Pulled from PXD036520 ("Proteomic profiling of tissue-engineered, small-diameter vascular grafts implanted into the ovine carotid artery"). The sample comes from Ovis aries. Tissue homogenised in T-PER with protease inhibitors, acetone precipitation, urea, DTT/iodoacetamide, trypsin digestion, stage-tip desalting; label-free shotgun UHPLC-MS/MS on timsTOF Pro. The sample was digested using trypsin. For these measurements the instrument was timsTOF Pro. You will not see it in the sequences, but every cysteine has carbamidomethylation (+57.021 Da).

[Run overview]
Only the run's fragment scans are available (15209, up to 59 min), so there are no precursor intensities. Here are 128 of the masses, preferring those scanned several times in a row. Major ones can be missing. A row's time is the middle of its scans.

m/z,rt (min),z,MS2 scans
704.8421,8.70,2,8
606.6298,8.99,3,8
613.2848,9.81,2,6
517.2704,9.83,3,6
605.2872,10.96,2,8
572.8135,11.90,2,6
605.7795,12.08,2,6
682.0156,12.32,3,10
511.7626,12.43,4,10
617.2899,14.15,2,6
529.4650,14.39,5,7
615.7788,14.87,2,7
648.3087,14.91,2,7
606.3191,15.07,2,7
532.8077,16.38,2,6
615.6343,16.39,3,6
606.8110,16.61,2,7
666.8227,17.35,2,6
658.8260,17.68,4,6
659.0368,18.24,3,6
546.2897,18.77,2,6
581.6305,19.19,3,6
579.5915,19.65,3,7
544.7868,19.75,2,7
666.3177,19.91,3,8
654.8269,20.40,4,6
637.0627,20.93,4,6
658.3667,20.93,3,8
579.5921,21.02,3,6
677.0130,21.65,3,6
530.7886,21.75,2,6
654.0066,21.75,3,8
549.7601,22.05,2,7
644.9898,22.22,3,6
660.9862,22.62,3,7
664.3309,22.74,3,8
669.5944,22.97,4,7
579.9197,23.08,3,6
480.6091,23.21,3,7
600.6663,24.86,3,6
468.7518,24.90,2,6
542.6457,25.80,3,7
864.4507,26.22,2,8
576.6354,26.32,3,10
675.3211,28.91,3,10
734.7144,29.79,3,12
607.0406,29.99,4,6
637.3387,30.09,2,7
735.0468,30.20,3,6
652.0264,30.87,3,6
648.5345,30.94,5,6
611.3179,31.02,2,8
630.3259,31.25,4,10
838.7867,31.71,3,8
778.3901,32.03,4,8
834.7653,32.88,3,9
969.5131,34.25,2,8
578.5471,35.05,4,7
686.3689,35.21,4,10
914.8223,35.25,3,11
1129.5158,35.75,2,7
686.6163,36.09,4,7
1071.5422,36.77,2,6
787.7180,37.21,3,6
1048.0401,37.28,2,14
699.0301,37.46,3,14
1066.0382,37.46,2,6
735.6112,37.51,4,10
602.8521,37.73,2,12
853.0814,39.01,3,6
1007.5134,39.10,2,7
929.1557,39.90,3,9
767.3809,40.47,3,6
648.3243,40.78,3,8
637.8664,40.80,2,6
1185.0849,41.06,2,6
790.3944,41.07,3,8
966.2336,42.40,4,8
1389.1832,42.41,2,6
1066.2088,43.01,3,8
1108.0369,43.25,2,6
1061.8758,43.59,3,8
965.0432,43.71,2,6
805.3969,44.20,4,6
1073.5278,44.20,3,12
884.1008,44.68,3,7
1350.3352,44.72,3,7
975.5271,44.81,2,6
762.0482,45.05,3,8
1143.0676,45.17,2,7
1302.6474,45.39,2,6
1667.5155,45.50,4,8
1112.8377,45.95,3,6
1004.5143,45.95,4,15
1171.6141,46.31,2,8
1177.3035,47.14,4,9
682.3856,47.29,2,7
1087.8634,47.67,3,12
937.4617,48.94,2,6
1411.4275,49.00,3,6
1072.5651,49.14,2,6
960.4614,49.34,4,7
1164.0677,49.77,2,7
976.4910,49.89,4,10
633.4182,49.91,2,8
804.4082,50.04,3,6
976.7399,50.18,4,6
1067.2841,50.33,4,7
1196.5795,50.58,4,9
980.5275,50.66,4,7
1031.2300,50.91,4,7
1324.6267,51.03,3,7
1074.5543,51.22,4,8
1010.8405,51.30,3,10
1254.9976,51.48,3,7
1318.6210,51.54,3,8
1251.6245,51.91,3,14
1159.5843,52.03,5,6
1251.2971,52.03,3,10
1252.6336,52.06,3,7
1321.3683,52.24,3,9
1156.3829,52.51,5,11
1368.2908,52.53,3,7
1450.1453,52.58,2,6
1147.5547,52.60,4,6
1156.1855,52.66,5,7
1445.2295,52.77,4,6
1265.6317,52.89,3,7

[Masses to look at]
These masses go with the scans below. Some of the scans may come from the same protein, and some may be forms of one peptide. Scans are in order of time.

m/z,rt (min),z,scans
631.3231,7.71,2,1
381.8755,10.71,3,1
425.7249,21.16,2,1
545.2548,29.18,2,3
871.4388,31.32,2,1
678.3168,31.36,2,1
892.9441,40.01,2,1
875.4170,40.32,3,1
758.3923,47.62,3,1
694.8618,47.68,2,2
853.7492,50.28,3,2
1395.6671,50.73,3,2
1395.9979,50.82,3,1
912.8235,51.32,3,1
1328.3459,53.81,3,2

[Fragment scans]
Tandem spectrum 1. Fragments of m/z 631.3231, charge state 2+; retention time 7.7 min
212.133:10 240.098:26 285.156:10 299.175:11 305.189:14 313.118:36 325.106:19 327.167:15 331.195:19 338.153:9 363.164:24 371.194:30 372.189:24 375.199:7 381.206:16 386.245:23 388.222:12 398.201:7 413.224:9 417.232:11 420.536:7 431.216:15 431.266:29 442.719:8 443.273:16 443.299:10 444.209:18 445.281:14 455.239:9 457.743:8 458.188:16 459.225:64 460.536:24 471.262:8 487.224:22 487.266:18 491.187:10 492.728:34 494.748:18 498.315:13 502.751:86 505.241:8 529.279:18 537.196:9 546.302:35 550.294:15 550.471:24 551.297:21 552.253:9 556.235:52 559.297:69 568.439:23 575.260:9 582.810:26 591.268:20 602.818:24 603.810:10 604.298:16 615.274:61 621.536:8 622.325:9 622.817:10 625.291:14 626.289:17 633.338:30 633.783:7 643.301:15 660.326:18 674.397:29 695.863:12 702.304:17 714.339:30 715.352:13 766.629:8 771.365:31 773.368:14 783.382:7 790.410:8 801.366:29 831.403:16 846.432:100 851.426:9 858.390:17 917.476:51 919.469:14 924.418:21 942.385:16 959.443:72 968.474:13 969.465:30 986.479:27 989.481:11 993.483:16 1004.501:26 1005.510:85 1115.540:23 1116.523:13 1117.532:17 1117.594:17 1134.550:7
Annotation:
ion	m/z
y4	431.266
y5 +D	546.302
y6 +K	674.397
y8 +GD	846.432
y9 +A	917.476
y10 +S	1004.501
y10²⁺	502.751
y11 +L	1117.594
y11²⁺	559.297
y12²⁺ +S	602.818
b9	831.403
b10 +Q	959.443
b12 +VG	1115.540
y10-H2O	986.479
y11-H2O²⁺	550.294
b4-H2O	327.167
b5-H2O	398.201
precursor-H2O²⁺	622.325
precursor-NH3²⁺	622.817
int. QVG	285.156
int. KDQ	372.189
int. KDQV	471.262
Possible peptides:
  GSLSAGDKDQVGK, high
Protein: Prostaglandin I2 synthase (PTGIS, A0AC11CZU5)

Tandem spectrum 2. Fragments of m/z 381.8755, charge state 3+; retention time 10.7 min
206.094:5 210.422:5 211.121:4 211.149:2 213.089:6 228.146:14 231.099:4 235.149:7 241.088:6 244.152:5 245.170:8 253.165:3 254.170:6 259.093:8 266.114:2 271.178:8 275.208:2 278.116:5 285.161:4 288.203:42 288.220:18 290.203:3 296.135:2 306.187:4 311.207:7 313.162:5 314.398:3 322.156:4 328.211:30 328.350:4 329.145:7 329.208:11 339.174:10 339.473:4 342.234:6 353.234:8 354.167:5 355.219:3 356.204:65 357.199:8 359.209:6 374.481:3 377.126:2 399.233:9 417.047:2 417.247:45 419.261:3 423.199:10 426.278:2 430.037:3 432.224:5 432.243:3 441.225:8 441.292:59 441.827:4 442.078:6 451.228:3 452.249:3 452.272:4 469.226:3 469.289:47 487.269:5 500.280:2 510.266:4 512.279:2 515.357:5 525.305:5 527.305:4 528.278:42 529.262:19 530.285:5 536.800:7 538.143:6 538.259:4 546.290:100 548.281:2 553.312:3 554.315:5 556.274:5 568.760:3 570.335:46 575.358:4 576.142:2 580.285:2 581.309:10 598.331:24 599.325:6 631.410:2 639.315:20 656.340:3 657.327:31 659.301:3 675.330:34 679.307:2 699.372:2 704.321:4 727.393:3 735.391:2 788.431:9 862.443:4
Annotation:
ion	m/z
y2 +LR	288.203
y3 +E	417.247
y4 +E	546.290
y5 +E	675.330
b2 +AR	228.146
b3 +Q	356.204
b4 +L	469.289
b4²⁺	235.149
b5 +E	598.331
y2-NH3	271.178
y3-H2O	399.233
y4-H2O	528.278
y4-NH3	529.262
y5-H2O	657.327
b2-NH3	211.121
b3-NH3	339.174
b5-NH3	581.309
a3	328.211
a4	441.292
a5	570.335
int. EE-CO	231.099
int. EE	259.093
Possible peptides:
  ARQLEEELR, fairly high
Protein: Tropomyosin alpha-4 chain (JEQ12_009056, A0A6P3E0T4)

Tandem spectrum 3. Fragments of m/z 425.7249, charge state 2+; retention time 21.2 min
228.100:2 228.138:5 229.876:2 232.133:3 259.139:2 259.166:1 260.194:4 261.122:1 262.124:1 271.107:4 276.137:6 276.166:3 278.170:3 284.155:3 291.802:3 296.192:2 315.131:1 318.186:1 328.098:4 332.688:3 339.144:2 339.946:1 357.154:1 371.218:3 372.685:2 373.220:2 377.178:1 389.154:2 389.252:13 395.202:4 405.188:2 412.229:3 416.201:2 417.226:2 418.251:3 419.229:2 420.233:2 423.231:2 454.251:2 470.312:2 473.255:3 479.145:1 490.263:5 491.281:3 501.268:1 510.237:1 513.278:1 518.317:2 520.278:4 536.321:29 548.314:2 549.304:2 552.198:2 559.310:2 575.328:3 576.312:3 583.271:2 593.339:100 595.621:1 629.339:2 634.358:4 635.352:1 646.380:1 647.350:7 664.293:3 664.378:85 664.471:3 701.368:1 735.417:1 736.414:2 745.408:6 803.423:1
Annotation:
ion	m/z
y2 +TR	276.166
y3 +L	389.252
y4 +F	536.321
y5 +G	593.339
y6 +A	664.378
y6²⁺	332.688
y7 +A	735.417
b4	315.131
y2-NH3	259.139
y4-H2O	518.317
y5-H2O	575.328
y5-NH3	576.312
y6-NH3	647.350
int. GFLT	419.229
Possible peptides:
  DAAGFLTR, high
Protein: Prostaglandin I2 synthase (PTGIS, A0AC11CZU5)

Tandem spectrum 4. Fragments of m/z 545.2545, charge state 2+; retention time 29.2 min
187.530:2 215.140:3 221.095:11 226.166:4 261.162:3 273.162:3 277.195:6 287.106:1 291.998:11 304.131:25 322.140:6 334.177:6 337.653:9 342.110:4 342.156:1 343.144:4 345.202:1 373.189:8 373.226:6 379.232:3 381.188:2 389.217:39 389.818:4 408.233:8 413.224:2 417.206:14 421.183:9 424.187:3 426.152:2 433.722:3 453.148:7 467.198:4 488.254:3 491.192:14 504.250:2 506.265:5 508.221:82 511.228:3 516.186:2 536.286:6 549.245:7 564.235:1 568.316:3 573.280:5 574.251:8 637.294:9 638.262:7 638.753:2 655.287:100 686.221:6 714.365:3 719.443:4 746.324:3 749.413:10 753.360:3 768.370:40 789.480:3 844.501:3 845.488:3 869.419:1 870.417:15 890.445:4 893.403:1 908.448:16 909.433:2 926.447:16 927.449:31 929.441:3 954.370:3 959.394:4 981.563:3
Annotation:
ion	m/z
y3 +MDR	421.183
y4 +S	508.221
y5 +F	655.287
y6 +L	768.370
y7 +T	869.419
y8 +G	926.447
b2 +YG	221.095
b3 +T	322.140
y4-NH3	491.192
y5-NH3	638.262
b3-H2O	304.131
b4-H2O	417.206
int. TL	215.140
int. LF	261.162
Possible peptides:
  YGTLFSMDR, high
Protein: Transforming growth factor beta induced (TGFBI, A0AC11BFQ5)

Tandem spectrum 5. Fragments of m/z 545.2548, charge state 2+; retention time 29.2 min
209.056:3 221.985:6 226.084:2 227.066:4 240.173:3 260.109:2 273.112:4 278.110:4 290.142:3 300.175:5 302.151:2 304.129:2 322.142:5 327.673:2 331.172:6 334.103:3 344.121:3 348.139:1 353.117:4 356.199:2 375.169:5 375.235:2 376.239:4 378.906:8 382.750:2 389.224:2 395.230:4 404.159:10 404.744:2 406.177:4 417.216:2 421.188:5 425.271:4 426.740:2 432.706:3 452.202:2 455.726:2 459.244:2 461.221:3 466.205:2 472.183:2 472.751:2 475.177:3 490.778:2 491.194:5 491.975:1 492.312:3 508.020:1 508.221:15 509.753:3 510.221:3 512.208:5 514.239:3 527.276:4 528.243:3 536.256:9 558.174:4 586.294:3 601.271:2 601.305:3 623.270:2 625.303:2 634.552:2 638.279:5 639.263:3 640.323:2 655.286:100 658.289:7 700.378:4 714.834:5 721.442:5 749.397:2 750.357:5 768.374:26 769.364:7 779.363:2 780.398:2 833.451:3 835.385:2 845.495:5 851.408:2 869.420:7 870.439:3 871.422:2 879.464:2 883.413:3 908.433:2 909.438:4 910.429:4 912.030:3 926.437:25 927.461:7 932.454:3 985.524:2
The same precursor as scan 4 and at about the same time. Recurring here: scan 4's b3, y3, y4, y5, y6, y7 and y8.
Annotation:
ion	m/z
y2 +DR	290.142
y3 +M	421.188
y4 +S	508.221
y5 +F	655.286
y6 +L	768.374
y7 +T	869.420
y8 +G	926.437
b3 +YGT	322.142
y3-NH3	404.159
y4-NH3	491.194
y6-H2O	750.357
y7-H2O	851.408
y8-H2O	908.433
b3-H2O	304.129
b4-H2O	417.216
precursor-H2O²⁺	536.256
Possible peptides:
  YGTLFSMDR, high
Protein: Transforming growth factor beta induced (TGFBI, A0AC11BFQ5)

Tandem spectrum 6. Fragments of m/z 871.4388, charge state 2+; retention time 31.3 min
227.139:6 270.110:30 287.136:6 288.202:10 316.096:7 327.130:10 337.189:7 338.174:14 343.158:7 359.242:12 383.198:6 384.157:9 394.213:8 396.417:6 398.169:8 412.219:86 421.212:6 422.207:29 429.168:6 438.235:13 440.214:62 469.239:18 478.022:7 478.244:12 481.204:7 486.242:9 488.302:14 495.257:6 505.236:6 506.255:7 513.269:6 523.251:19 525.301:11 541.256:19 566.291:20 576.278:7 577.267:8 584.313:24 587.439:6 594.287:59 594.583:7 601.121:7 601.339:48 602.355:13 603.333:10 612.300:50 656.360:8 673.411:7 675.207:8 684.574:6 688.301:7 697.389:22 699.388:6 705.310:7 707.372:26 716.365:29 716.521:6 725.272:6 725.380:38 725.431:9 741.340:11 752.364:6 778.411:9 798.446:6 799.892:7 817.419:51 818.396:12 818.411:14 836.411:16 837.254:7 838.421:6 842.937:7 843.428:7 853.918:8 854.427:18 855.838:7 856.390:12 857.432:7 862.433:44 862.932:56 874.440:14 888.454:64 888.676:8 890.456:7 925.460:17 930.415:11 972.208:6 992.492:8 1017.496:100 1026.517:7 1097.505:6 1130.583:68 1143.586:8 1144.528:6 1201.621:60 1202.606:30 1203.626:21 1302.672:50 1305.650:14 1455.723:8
Annotation:
ion	m/z
y2 +IR	288.202
y3 +A	359.242
y5 +NQ	601.339
y6 +D	716.365
y7 +T	817.419
y8 +A	888.454
y9 +E	1017.496
y10 +L	1130.583
y11 +A	1201.621
y12 +T	1302.672
y16²⁺	842.937
b3 +GPD	270.110
b4 +G	327.130
b5 +L	440.214
b6 +T	541.256
b7 +A	612.300
b8 +L	725.380
b9 +E	854.427
b10 +A	925.460
b11 +T	1026.517
y5-NH3	584.313
y14-NH3	1455.723
b5-H2O	422.207
b6-H2O	523.251
b7-H2O	594.287
b8-H2O	707.372
b9-H2O	836.411
a5	412.219
a6	513.269
a8	697.389
precursor-H2O²⁺	862.433
precursor-NH3²⁺	862.932
Possible peptides:
  GPDGLTALEATDNQAIR, high
Protein: Myotrophin (MTPN, A0AC11DNY9)

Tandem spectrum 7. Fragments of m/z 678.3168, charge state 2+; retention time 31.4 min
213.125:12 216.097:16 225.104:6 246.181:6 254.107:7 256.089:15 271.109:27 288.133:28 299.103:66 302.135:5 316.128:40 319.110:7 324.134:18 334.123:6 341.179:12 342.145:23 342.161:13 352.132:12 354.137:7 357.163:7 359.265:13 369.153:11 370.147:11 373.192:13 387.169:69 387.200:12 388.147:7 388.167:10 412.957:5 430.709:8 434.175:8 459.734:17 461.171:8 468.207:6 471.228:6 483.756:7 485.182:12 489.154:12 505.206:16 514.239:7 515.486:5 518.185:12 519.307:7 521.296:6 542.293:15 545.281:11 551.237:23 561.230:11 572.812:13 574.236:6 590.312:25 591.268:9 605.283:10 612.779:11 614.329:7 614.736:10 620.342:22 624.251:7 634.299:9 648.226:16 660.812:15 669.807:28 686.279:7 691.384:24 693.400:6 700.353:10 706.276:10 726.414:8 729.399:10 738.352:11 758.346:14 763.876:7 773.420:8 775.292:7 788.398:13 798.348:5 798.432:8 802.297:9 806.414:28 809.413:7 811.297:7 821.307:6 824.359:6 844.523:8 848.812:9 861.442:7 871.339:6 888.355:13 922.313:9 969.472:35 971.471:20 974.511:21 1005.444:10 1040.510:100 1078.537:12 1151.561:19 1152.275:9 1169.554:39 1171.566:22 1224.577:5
Annotation:
ion	m/z
y2 +VK	246.181
y3 +L	359.265
y5 +TC	620.342
y6 +A	691.384
y7 +D	806.414
y8 +Y	969.472
y9 +A	1040.510
y10 +E	1169.554
b2 +WE	316.128
b3 +A	387.169
y7-H2O	788.398
y10-H2O	1151.561
b3-H2O	369.153
a2	288.133
precursor-NH3²⁺	669.807
int. CLV	373.192
Possible peptides:
  WEAYDATCLVK, high
Protein: Esterase D (ESD, A0AC11CV93)

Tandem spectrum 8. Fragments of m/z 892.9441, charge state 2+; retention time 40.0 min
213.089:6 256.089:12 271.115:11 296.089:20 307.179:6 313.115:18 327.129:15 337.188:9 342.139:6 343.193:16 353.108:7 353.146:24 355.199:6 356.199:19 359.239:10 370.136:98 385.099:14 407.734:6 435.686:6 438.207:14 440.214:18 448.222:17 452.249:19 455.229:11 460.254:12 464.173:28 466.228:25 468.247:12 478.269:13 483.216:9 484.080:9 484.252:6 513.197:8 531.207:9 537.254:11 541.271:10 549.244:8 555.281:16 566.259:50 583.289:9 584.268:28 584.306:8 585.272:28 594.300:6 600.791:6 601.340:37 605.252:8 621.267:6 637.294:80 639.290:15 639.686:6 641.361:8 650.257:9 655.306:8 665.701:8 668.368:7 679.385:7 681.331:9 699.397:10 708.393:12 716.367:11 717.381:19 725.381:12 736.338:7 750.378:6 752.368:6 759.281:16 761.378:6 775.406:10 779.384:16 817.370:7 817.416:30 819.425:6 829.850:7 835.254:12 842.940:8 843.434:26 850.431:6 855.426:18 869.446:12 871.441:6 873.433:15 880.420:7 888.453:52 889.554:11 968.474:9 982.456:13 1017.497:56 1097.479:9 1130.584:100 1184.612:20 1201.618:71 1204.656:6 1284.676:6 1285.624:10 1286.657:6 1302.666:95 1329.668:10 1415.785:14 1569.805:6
Against scan 6, the neutral mass is about 43.01 Da heavier. Recurring here: that scan's y5, y6, y7, y8, y9, y10, y11 and y12. Shifted by that mass: that scan's b3 to 313.115, b4 to 370.136, b5 to 483.216, b6 to 584.268, b7 to 655.306.
Annotation:
ion	m/z
y3 +AIR	359.239
y5 +NQ	601.340
y6 +D	716.367
y7 +T	817.416
y8 +A	888.453
y9 +E	1017.497
y10 +L	1130.584
y11 +A	1201.618
y12 +T	1302.666
b3 +(+43.01)-GPD	313.115
b4 +G	370.136
b5 +L	483.216
b6 +T	584.268
b7 +A	655.306
b10 +LEA	968.474
b6-H2O	566.259
b7-H2O	637.294
b8-H2O	750.378
a4	342.139
a5	455.229
int. PD	213.089
int. PDGLTA	555.281
Possible peptides:
  (+43.01)-GPDGLTALEATDNQAIR, fairly high
Protein: Myotrophin (MTPN, A0AC11DNY9)

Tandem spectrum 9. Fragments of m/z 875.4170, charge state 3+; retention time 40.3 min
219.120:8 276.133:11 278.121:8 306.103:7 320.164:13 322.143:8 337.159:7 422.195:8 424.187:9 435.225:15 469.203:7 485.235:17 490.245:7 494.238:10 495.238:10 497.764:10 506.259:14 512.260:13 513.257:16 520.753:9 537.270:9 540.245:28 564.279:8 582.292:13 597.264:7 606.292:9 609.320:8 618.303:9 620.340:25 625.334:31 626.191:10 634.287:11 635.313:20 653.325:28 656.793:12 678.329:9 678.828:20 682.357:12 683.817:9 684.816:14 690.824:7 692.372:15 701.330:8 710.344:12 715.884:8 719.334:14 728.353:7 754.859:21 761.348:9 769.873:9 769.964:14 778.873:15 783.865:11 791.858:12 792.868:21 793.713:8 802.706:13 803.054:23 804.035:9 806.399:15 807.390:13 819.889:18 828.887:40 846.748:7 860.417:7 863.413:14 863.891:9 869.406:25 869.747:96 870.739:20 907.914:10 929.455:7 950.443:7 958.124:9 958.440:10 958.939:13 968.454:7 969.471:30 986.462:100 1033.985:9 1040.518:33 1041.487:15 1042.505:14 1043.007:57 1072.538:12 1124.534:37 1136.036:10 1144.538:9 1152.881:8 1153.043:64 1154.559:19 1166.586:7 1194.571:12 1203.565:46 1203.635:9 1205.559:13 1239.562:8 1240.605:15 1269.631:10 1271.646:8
Compared with scan 7, this peptide measures about 1268.61 Da heavier. Shared peaks include that scan's y5, y7, y8 and y9.
Annotation:
ion	m/z
y5	620.340
y7 +DA	806.399
y8 +Y	969.471
y8²⁺	485.235
y9 +A	1040.518
y9²⁺	520.753
y11²⁺ +WE	678.329
y17²⁺	986.462
y18²⁺ +L	1043.007
y19²⁺ +Y	1124.534
y20²⁺ +G	1153.043
y21²⁺ +T	1203.565
b3 +AFT	320.164
b5 +GY	540.245
b6 +L	653.325
b7 +G	710.344
b12	1269.631
b12²⁺	635.313
b13²⁺ +W	728.353
b14²⁺ +E	792.868
b22²⁺	1239.562
y18-H2O²⁺	1033.985
y20-NH3²⁺	1144.538
y21-H2O²⁺	1194.571
b13-H2O²⁺	719.334
b14-H2O²⁺	783.865
b15-NH3²⁺	819.889
b17-H2O²⁺	958.440
b17-NH3²⁺	958.939
a6	625.334
a7	682.357
precursor-H2O³⁺	869.406
precursor-NH3³⁺	869.747
int. TGYL	435.225
Possible peptides:
  AFTGYLGTDQSKWEAYDATCLVK, high
Protein: Esterase D (ESD, A0AC11CV93)

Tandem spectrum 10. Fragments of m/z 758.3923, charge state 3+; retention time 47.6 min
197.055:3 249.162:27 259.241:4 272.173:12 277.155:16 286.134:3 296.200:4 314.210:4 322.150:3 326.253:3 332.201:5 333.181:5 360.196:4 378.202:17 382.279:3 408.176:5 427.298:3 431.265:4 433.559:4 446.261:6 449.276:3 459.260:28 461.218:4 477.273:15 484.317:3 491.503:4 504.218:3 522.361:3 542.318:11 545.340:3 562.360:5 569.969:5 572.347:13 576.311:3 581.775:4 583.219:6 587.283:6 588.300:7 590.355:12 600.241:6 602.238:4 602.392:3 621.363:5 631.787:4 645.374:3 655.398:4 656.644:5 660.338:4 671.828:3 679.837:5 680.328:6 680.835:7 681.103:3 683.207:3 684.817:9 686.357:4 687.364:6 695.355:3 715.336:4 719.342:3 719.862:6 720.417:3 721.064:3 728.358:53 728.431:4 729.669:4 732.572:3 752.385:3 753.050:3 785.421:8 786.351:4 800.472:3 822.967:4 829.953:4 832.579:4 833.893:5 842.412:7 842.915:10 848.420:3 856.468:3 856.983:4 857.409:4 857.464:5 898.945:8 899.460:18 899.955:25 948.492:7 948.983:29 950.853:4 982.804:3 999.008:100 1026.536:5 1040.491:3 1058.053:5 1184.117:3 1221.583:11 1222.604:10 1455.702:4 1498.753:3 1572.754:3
Annotation:
ion	m/z
y2 +PR	272.173
y4 +WE	587.283
y5 +V	686.357
y6 +V	785.421
y7 +A	856.468
y10 +SYD	1221.583
y11²⁺ +H	679.837
y12 +P	1455.702
y12²⁺	728.358
y14²⁺ +LD	842.412
y15²⁺ +L	898.945
y16²⁺ +V	948.492
y17²⁺ +T	999.008
b2 +YI	277.155
b3 +T	378.202
b4 +V	477.273
b5 +L	590.355
y12-H2O²⁺	719.342
y14-NH3²⁺	833.893
b3-H2O	360.196
b4-H2O	459.260
b5-H2O	572.347
a2	249.162
a4	449.276
a5	562.360
precursor-H2O³⁺	752.385
int. ITV	314.210
int. PHS	322.150
int. PHSYD	600.241
y14²⁺ iso1	842.915
Possible peptides:
  YITVLLDPHSYDAVVWEPR, high
Protein: Prostaglandin I2 synthase (PTGIS, A0AC11CZU5)

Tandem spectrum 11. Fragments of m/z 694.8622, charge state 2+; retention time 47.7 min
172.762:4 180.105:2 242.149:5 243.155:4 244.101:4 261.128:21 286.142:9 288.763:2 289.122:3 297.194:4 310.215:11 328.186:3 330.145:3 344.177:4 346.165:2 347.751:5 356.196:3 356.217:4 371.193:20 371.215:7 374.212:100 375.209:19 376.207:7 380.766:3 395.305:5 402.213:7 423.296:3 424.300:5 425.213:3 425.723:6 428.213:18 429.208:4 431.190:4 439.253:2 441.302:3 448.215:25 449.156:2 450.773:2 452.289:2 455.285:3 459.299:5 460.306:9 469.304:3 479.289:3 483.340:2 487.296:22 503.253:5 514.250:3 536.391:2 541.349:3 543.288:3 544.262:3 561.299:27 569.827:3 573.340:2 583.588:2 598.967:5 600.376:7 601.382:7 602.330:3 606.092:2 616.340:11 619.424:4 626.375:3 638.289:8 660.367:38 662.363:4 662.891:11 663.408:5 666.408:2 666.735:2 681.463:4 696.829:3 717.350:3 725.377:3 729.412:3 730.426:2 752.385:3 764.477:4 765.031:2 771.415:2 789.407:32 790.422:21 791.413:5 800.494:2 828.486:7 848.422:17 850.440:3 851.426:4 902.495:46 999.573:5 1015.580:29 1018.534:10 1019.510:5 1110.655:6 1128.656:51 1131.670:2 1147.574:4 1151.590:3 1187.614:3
Annotation: none made
Possible peptides: unassigned
Seems to contain ions of: LM(+15.99)LLLEVISGER, 2+, precursor 694.89. Ions: b2 261.128, b3 374.212, y4 448.215, b4 487.296, y5 561.299, b5 600.376, y6 660.367, y7 789.407, b7 828.486, y8 902.495, y9 1015.580, y10 1128.656

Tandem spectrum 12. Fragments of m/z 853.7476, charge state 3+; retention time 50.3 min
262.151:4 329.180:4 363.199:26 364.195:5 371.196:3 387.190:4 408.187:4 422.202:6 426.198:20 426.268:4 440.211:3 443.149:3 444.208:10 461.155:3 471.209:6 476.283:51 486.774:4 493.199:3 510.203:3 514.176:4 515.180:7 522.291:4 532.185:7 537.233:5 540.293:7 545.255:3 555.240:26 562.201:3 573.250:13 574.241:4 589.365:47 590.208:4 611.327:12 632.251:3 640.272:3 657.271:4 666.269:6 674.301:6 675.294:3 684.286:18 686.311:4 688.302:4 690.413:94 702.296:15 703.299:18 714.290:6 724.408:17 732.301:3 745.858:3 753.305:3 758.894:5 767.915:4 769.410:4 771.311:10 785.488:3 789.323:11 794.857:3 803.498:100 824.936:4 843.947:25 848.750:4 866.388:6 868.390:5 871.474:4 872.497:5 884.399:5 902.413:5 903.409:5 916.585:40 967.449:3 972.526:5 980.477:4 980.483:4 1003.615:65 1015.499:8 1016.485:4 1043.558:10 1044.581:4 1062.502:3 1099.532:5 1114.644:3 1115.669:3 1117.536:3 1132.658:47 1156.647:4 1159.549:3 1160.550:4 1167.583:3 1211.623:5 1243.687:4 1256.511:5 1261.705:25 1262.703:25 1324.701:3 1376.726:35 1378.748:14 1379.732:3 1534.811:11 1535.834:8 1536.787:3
Annotation:
ion	m/z
y4	540.293
y5 +A	611.327
y6 +I	724.408
y7 +F	871.474
y8 +T	972.526
y8²⁺	486.774
y9 +A	1043.558
y9²⁺	522.291
y10 +I	1156.647
y19²⁺	1159.549
b3 +LQE	371.196
b10	1256.511
b11²⁺ +F	702.296
b5-NH3	574.241
b6-H2O	688.302
Possible peptides:
  LQEGYDHSYYFIATFIADHIR, fairly high
Protein: Esterase D (ESD, A0AC11CV93)
Looks chimeric with: GLGTDEESILTLLTSR, 2+, precursor 852.95. Ions: y2 262.151, b4 329.180, y3 363.199, b5 444.208, y4 476.283, b6 573.250, y5 589.365, y6 690.413, b8 789.323, y7 803.498, b9 902.413, y8 916.585, y9 1003.615, b10 1015.499, y10 1132.658, y11 1261.705, y12 1376.726

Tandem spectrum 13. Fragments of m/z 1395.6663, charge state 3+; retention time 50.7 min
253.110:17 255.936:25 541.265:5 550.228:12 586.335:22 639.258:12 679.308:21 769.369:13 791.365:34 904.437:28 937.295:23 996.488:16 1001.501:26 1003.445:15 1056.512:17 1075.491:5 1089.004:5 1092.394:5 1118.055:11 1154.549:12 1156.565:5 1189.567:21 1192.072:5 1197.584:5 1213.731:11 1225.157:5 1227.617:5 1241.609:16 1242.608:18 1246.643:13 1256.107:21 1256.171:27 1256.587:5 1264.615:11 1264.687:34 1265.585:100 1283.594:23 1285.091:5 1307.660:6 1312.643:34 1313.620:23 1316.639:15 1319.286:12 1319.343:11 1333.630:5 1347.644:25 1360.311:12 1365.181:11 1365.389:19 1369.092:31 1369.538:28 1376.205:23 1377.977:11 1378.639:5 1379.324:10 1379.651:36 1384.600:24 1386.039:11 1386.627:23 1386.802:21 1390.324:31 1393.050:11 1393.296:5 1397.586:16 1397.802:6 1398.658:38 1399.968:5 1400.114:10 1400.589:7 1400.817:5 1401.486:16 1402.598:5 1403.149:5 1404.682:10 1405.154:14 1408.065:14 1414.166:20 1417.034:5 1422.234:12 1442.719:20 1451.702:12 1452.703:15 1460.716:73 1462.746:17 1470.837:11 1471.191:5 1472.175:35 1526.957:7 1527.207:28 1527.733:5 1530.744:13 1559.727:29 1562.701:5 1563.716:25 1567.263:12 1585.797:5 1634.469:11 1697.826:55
Annotation:
ion	m/z
y6	679.308
y11	1265.585
y18²⁺	996.488
y21²⁺ +DEF	1192.072
y22²⁺ +E	1256.587
y27²⁺	1527.207
y30²⁺ +DIL	1697.826
b7	791.365
b21²⁺	1197.584
b23²⁺ +DG	1283.594
b24²⁺ +Q	1347.644
b26²⁺ +LL	1460.716
y25-NH3²⁺	1404.682
b11-H2O	1227.617
b14-H2O	1527.733
b19-NH3²⁺	1089.004
b26-H2O²⁺	1451.702
int. PDSQL	541.265
Possible peptides:
  SYPDSQLDILIDQGKEDEFLSDGQLLPDNFIAACTEK, fairly high
Protein: Esterase D (ESD, A0AC11CV93)

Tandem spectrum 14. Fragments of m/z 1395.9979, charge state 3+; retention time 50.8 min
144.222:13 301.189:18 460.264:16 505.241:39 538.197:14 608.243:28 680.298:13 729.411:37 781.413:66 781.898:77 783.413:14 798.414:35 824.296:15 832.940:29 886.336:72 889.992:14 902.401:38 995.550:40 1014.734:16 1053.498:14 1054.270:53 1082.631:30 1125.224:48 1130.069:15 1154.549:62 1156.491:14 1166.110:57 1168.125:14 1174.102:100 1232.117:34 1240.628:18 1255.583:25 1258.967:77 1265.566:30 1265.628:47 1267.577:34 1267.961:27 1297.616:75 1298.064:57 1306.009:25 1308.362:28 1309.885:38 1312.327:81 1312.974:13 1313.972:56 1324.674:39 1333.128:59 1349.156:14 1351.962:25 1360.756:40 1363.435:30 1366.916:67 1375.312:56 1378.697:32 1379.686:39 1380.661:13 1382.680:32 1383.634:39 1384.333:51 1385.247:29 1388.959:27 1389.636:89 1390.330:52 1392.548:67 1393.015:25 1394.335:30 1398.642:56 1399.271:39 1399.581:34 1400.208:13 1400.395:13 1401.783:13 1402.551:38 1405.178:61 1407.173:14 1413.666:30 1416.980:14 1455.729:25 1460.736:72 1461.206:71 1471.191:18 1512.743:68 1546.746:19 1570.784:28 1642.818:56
Annotation: none made
Possible peptides: none found

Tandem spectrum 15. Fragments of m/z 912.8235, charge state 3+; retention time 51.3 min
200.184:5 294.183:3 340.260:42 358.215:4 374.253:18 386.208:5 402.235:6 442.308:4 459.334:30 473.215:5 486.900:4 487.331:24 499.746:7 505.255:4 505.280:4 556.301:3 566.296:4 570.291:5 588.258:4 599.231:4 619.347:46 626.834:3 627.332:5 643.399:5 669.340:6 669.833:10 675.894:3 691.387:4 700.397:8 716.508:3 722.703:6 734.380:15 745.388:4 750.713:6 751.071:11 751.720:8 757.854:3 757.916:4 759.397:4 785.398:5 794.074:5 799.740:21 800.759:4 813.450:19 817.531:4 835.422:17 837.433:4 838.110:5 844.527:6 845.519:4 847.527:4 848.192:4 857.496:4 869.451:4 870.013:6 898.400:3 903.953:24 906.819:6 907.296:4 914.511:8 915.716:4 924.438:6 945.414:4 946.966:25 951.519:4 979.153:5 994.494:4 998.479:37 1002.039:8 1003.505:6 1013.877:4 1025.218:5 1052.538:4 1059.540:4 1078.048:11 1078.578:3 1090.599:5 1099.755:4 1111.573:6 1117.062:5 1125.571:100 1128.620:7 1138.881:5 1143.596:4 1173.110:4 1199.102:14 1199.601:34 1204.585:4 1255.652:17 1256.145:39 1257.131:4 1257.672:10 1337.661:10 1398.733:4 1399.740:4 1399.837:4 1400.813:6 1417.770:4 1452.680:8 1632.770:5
Annotation:
ion	m/z
y2 +FK	294.183
y5 +PEV	619.347
y6 +D	734.380
y7 +T	835.422
y8 +Y	998.479
y8²⁺	499.746
y9 +I	1111.573
y11 +PE	1337.661
y11²⁺	669.340
y12 +D	1452.680
y16²⁺	946.966
y17²⁺ +L	1003.505
y19²⁺ +PF	1125.571
y20²⁺ +F	1199.102
y20³⁺	799.740
y21²⁺ +L	1255.652
y21³⁺	837.433
b3 +LLL	340.260
b4 +F	487.331
b7 +PFL	844.527
b12²⁺	700.397
b14²⁺ +PE	813.450
b16²⁺ +IY	951.519
b17²⁺ +T	1002.039
y17-H2O²⁺	994.494
y19-NH3²⁺	1117.062
b12-H2O²⁺	691.387
a4	459.334
precursor-H2O³⁺	906.819
int. LFP	358.215
int. LFPF	505.280
int. PQKDP	566.296
y20²⁺ iso1	1199.601
y21²⁺ iso1	1256.145
Possible peptides:
  LLLFPFLSPQKDPEIYTDPEVFK, high
Protein: Prostaglandin I2 synthase (PTGIS, A0AC11CZU5)

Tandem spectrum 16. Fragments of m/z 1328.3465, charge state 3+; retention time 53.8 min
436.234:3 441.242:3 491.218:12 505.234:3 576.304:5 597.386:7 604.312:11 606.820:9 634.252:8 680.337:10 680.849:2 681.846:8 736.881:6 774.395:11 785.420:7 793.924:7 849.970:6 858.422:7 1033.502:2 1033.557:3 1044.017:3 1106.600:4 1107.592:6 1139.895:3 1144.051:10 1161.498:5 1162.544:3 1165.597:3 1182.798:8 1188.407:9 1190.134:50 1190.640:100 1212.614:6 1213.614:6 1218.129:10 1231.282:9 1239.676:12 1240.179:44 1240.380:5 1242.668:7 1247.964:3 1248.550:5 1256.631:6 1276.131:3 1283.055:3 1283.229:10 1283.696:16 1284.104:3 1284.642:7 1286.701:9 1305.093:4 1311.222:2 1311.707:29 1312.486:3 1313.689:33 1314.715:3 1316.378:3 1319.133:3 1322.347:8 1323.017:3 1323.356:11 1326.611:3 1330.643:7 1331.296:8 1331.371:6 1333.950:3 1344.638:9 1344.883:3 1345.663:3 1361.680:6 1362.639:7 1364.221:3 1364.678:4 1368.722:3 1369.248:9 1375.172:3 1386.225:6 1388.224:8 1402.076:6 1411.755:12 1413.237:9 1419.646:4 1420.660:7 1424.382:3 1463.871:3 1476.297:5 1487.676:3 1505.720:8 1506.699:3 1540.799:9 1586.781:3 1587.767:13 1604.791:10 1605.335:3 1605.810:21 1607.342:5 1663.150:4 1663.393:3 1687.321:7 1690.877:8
Annotation:
ion	m/z
y3 +NFR	436.234
y10	1212.614
y10²⁺	606.820
y11²⁺ +F	680.337
y12²⁺ +L	736.881
y14²⁺ +LL	849.970
y21²⁺	1190.134
y22²⁺ +V	1239.676
y24²⁺ +GS	1311.707
y26²⁺ +SL	1411.755
y27²⁺ +E	1476.297
y28²⁺ +E	1540.799
y29²⁺ +E	1605.335
b4	491.218
b7 +LGL	774.395
b11	1248.550
b14 +LGS	1505.720
b15 +V	1604.791
b14-H2O	1487.676
b15-H2O	1586.781
precursor-H2O³⁺	1322.347
y21²⁺ iso1	1190.640
y10 iso1	1213.614
Possible peptides:
  FEDVLGLEEESLGSVPAPACALLLLFPLTAQHENFR, fairly high
Protein: Ubiquitin C-terminal hydrolase L1 (UCHL1, A0AC11CMB1)

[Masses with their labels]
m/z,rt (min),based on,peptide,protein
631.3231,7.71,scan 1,GSLSAGDKDQVGK,PTGIS
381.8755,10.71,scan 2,ARQLEEELR,Tropomyosin alpha-4 chain (A0A6P3E0T4)
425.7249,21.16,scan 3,DAAGFLTR,PTGIS
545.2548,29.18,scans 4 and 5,YGTLFSMDR,TGFBI
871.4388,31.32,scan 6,GPDGLTALEATDNQAIR,MTPN
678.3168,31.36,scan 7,WEAYDATCLVK,ESD
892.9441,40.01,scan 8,(+43.01)-GPDGLTALEATDNQAIR,MTPN
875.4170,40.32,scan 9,AFTGYLGTDQSKWEAYDATCLVK,ESD
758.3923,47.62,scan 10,YITVLLDPHSYDAVVWEPR,PTGIS
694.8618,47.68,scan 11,not assigned,-
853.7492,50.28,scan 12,LQEGYDHSYYFIATFIADHIR,ESD
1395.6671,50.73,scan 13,SYPDSQLDILIDQGKEDEFLSDGQLLPDNFIAACTEK,ESD
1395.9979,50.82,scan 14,not assigned,-
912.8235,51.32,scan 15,LLLFPFLSPQKDPEIYTDPEVFK,PTGIS
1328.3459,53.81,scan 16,FEDVLGLEEESLGSVPAPACALLLLFPLTAQHENFR,UCHL1

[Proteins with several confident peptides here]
- Scans 1, 3, 10 and 15: 4 peptides of Prostaglandin I2 synthase (PTGIS, A0AC11CZU5). These scans cover residues 101-108, 125-143, 272-284 and 435-457 of its 552 residues.
- Scans 7, 9, 12 and 13: 4 peptides of Esterase D (ESD, A0AC11CV93). These scans cover residues 197-256 and 264-284 of its 292 residues.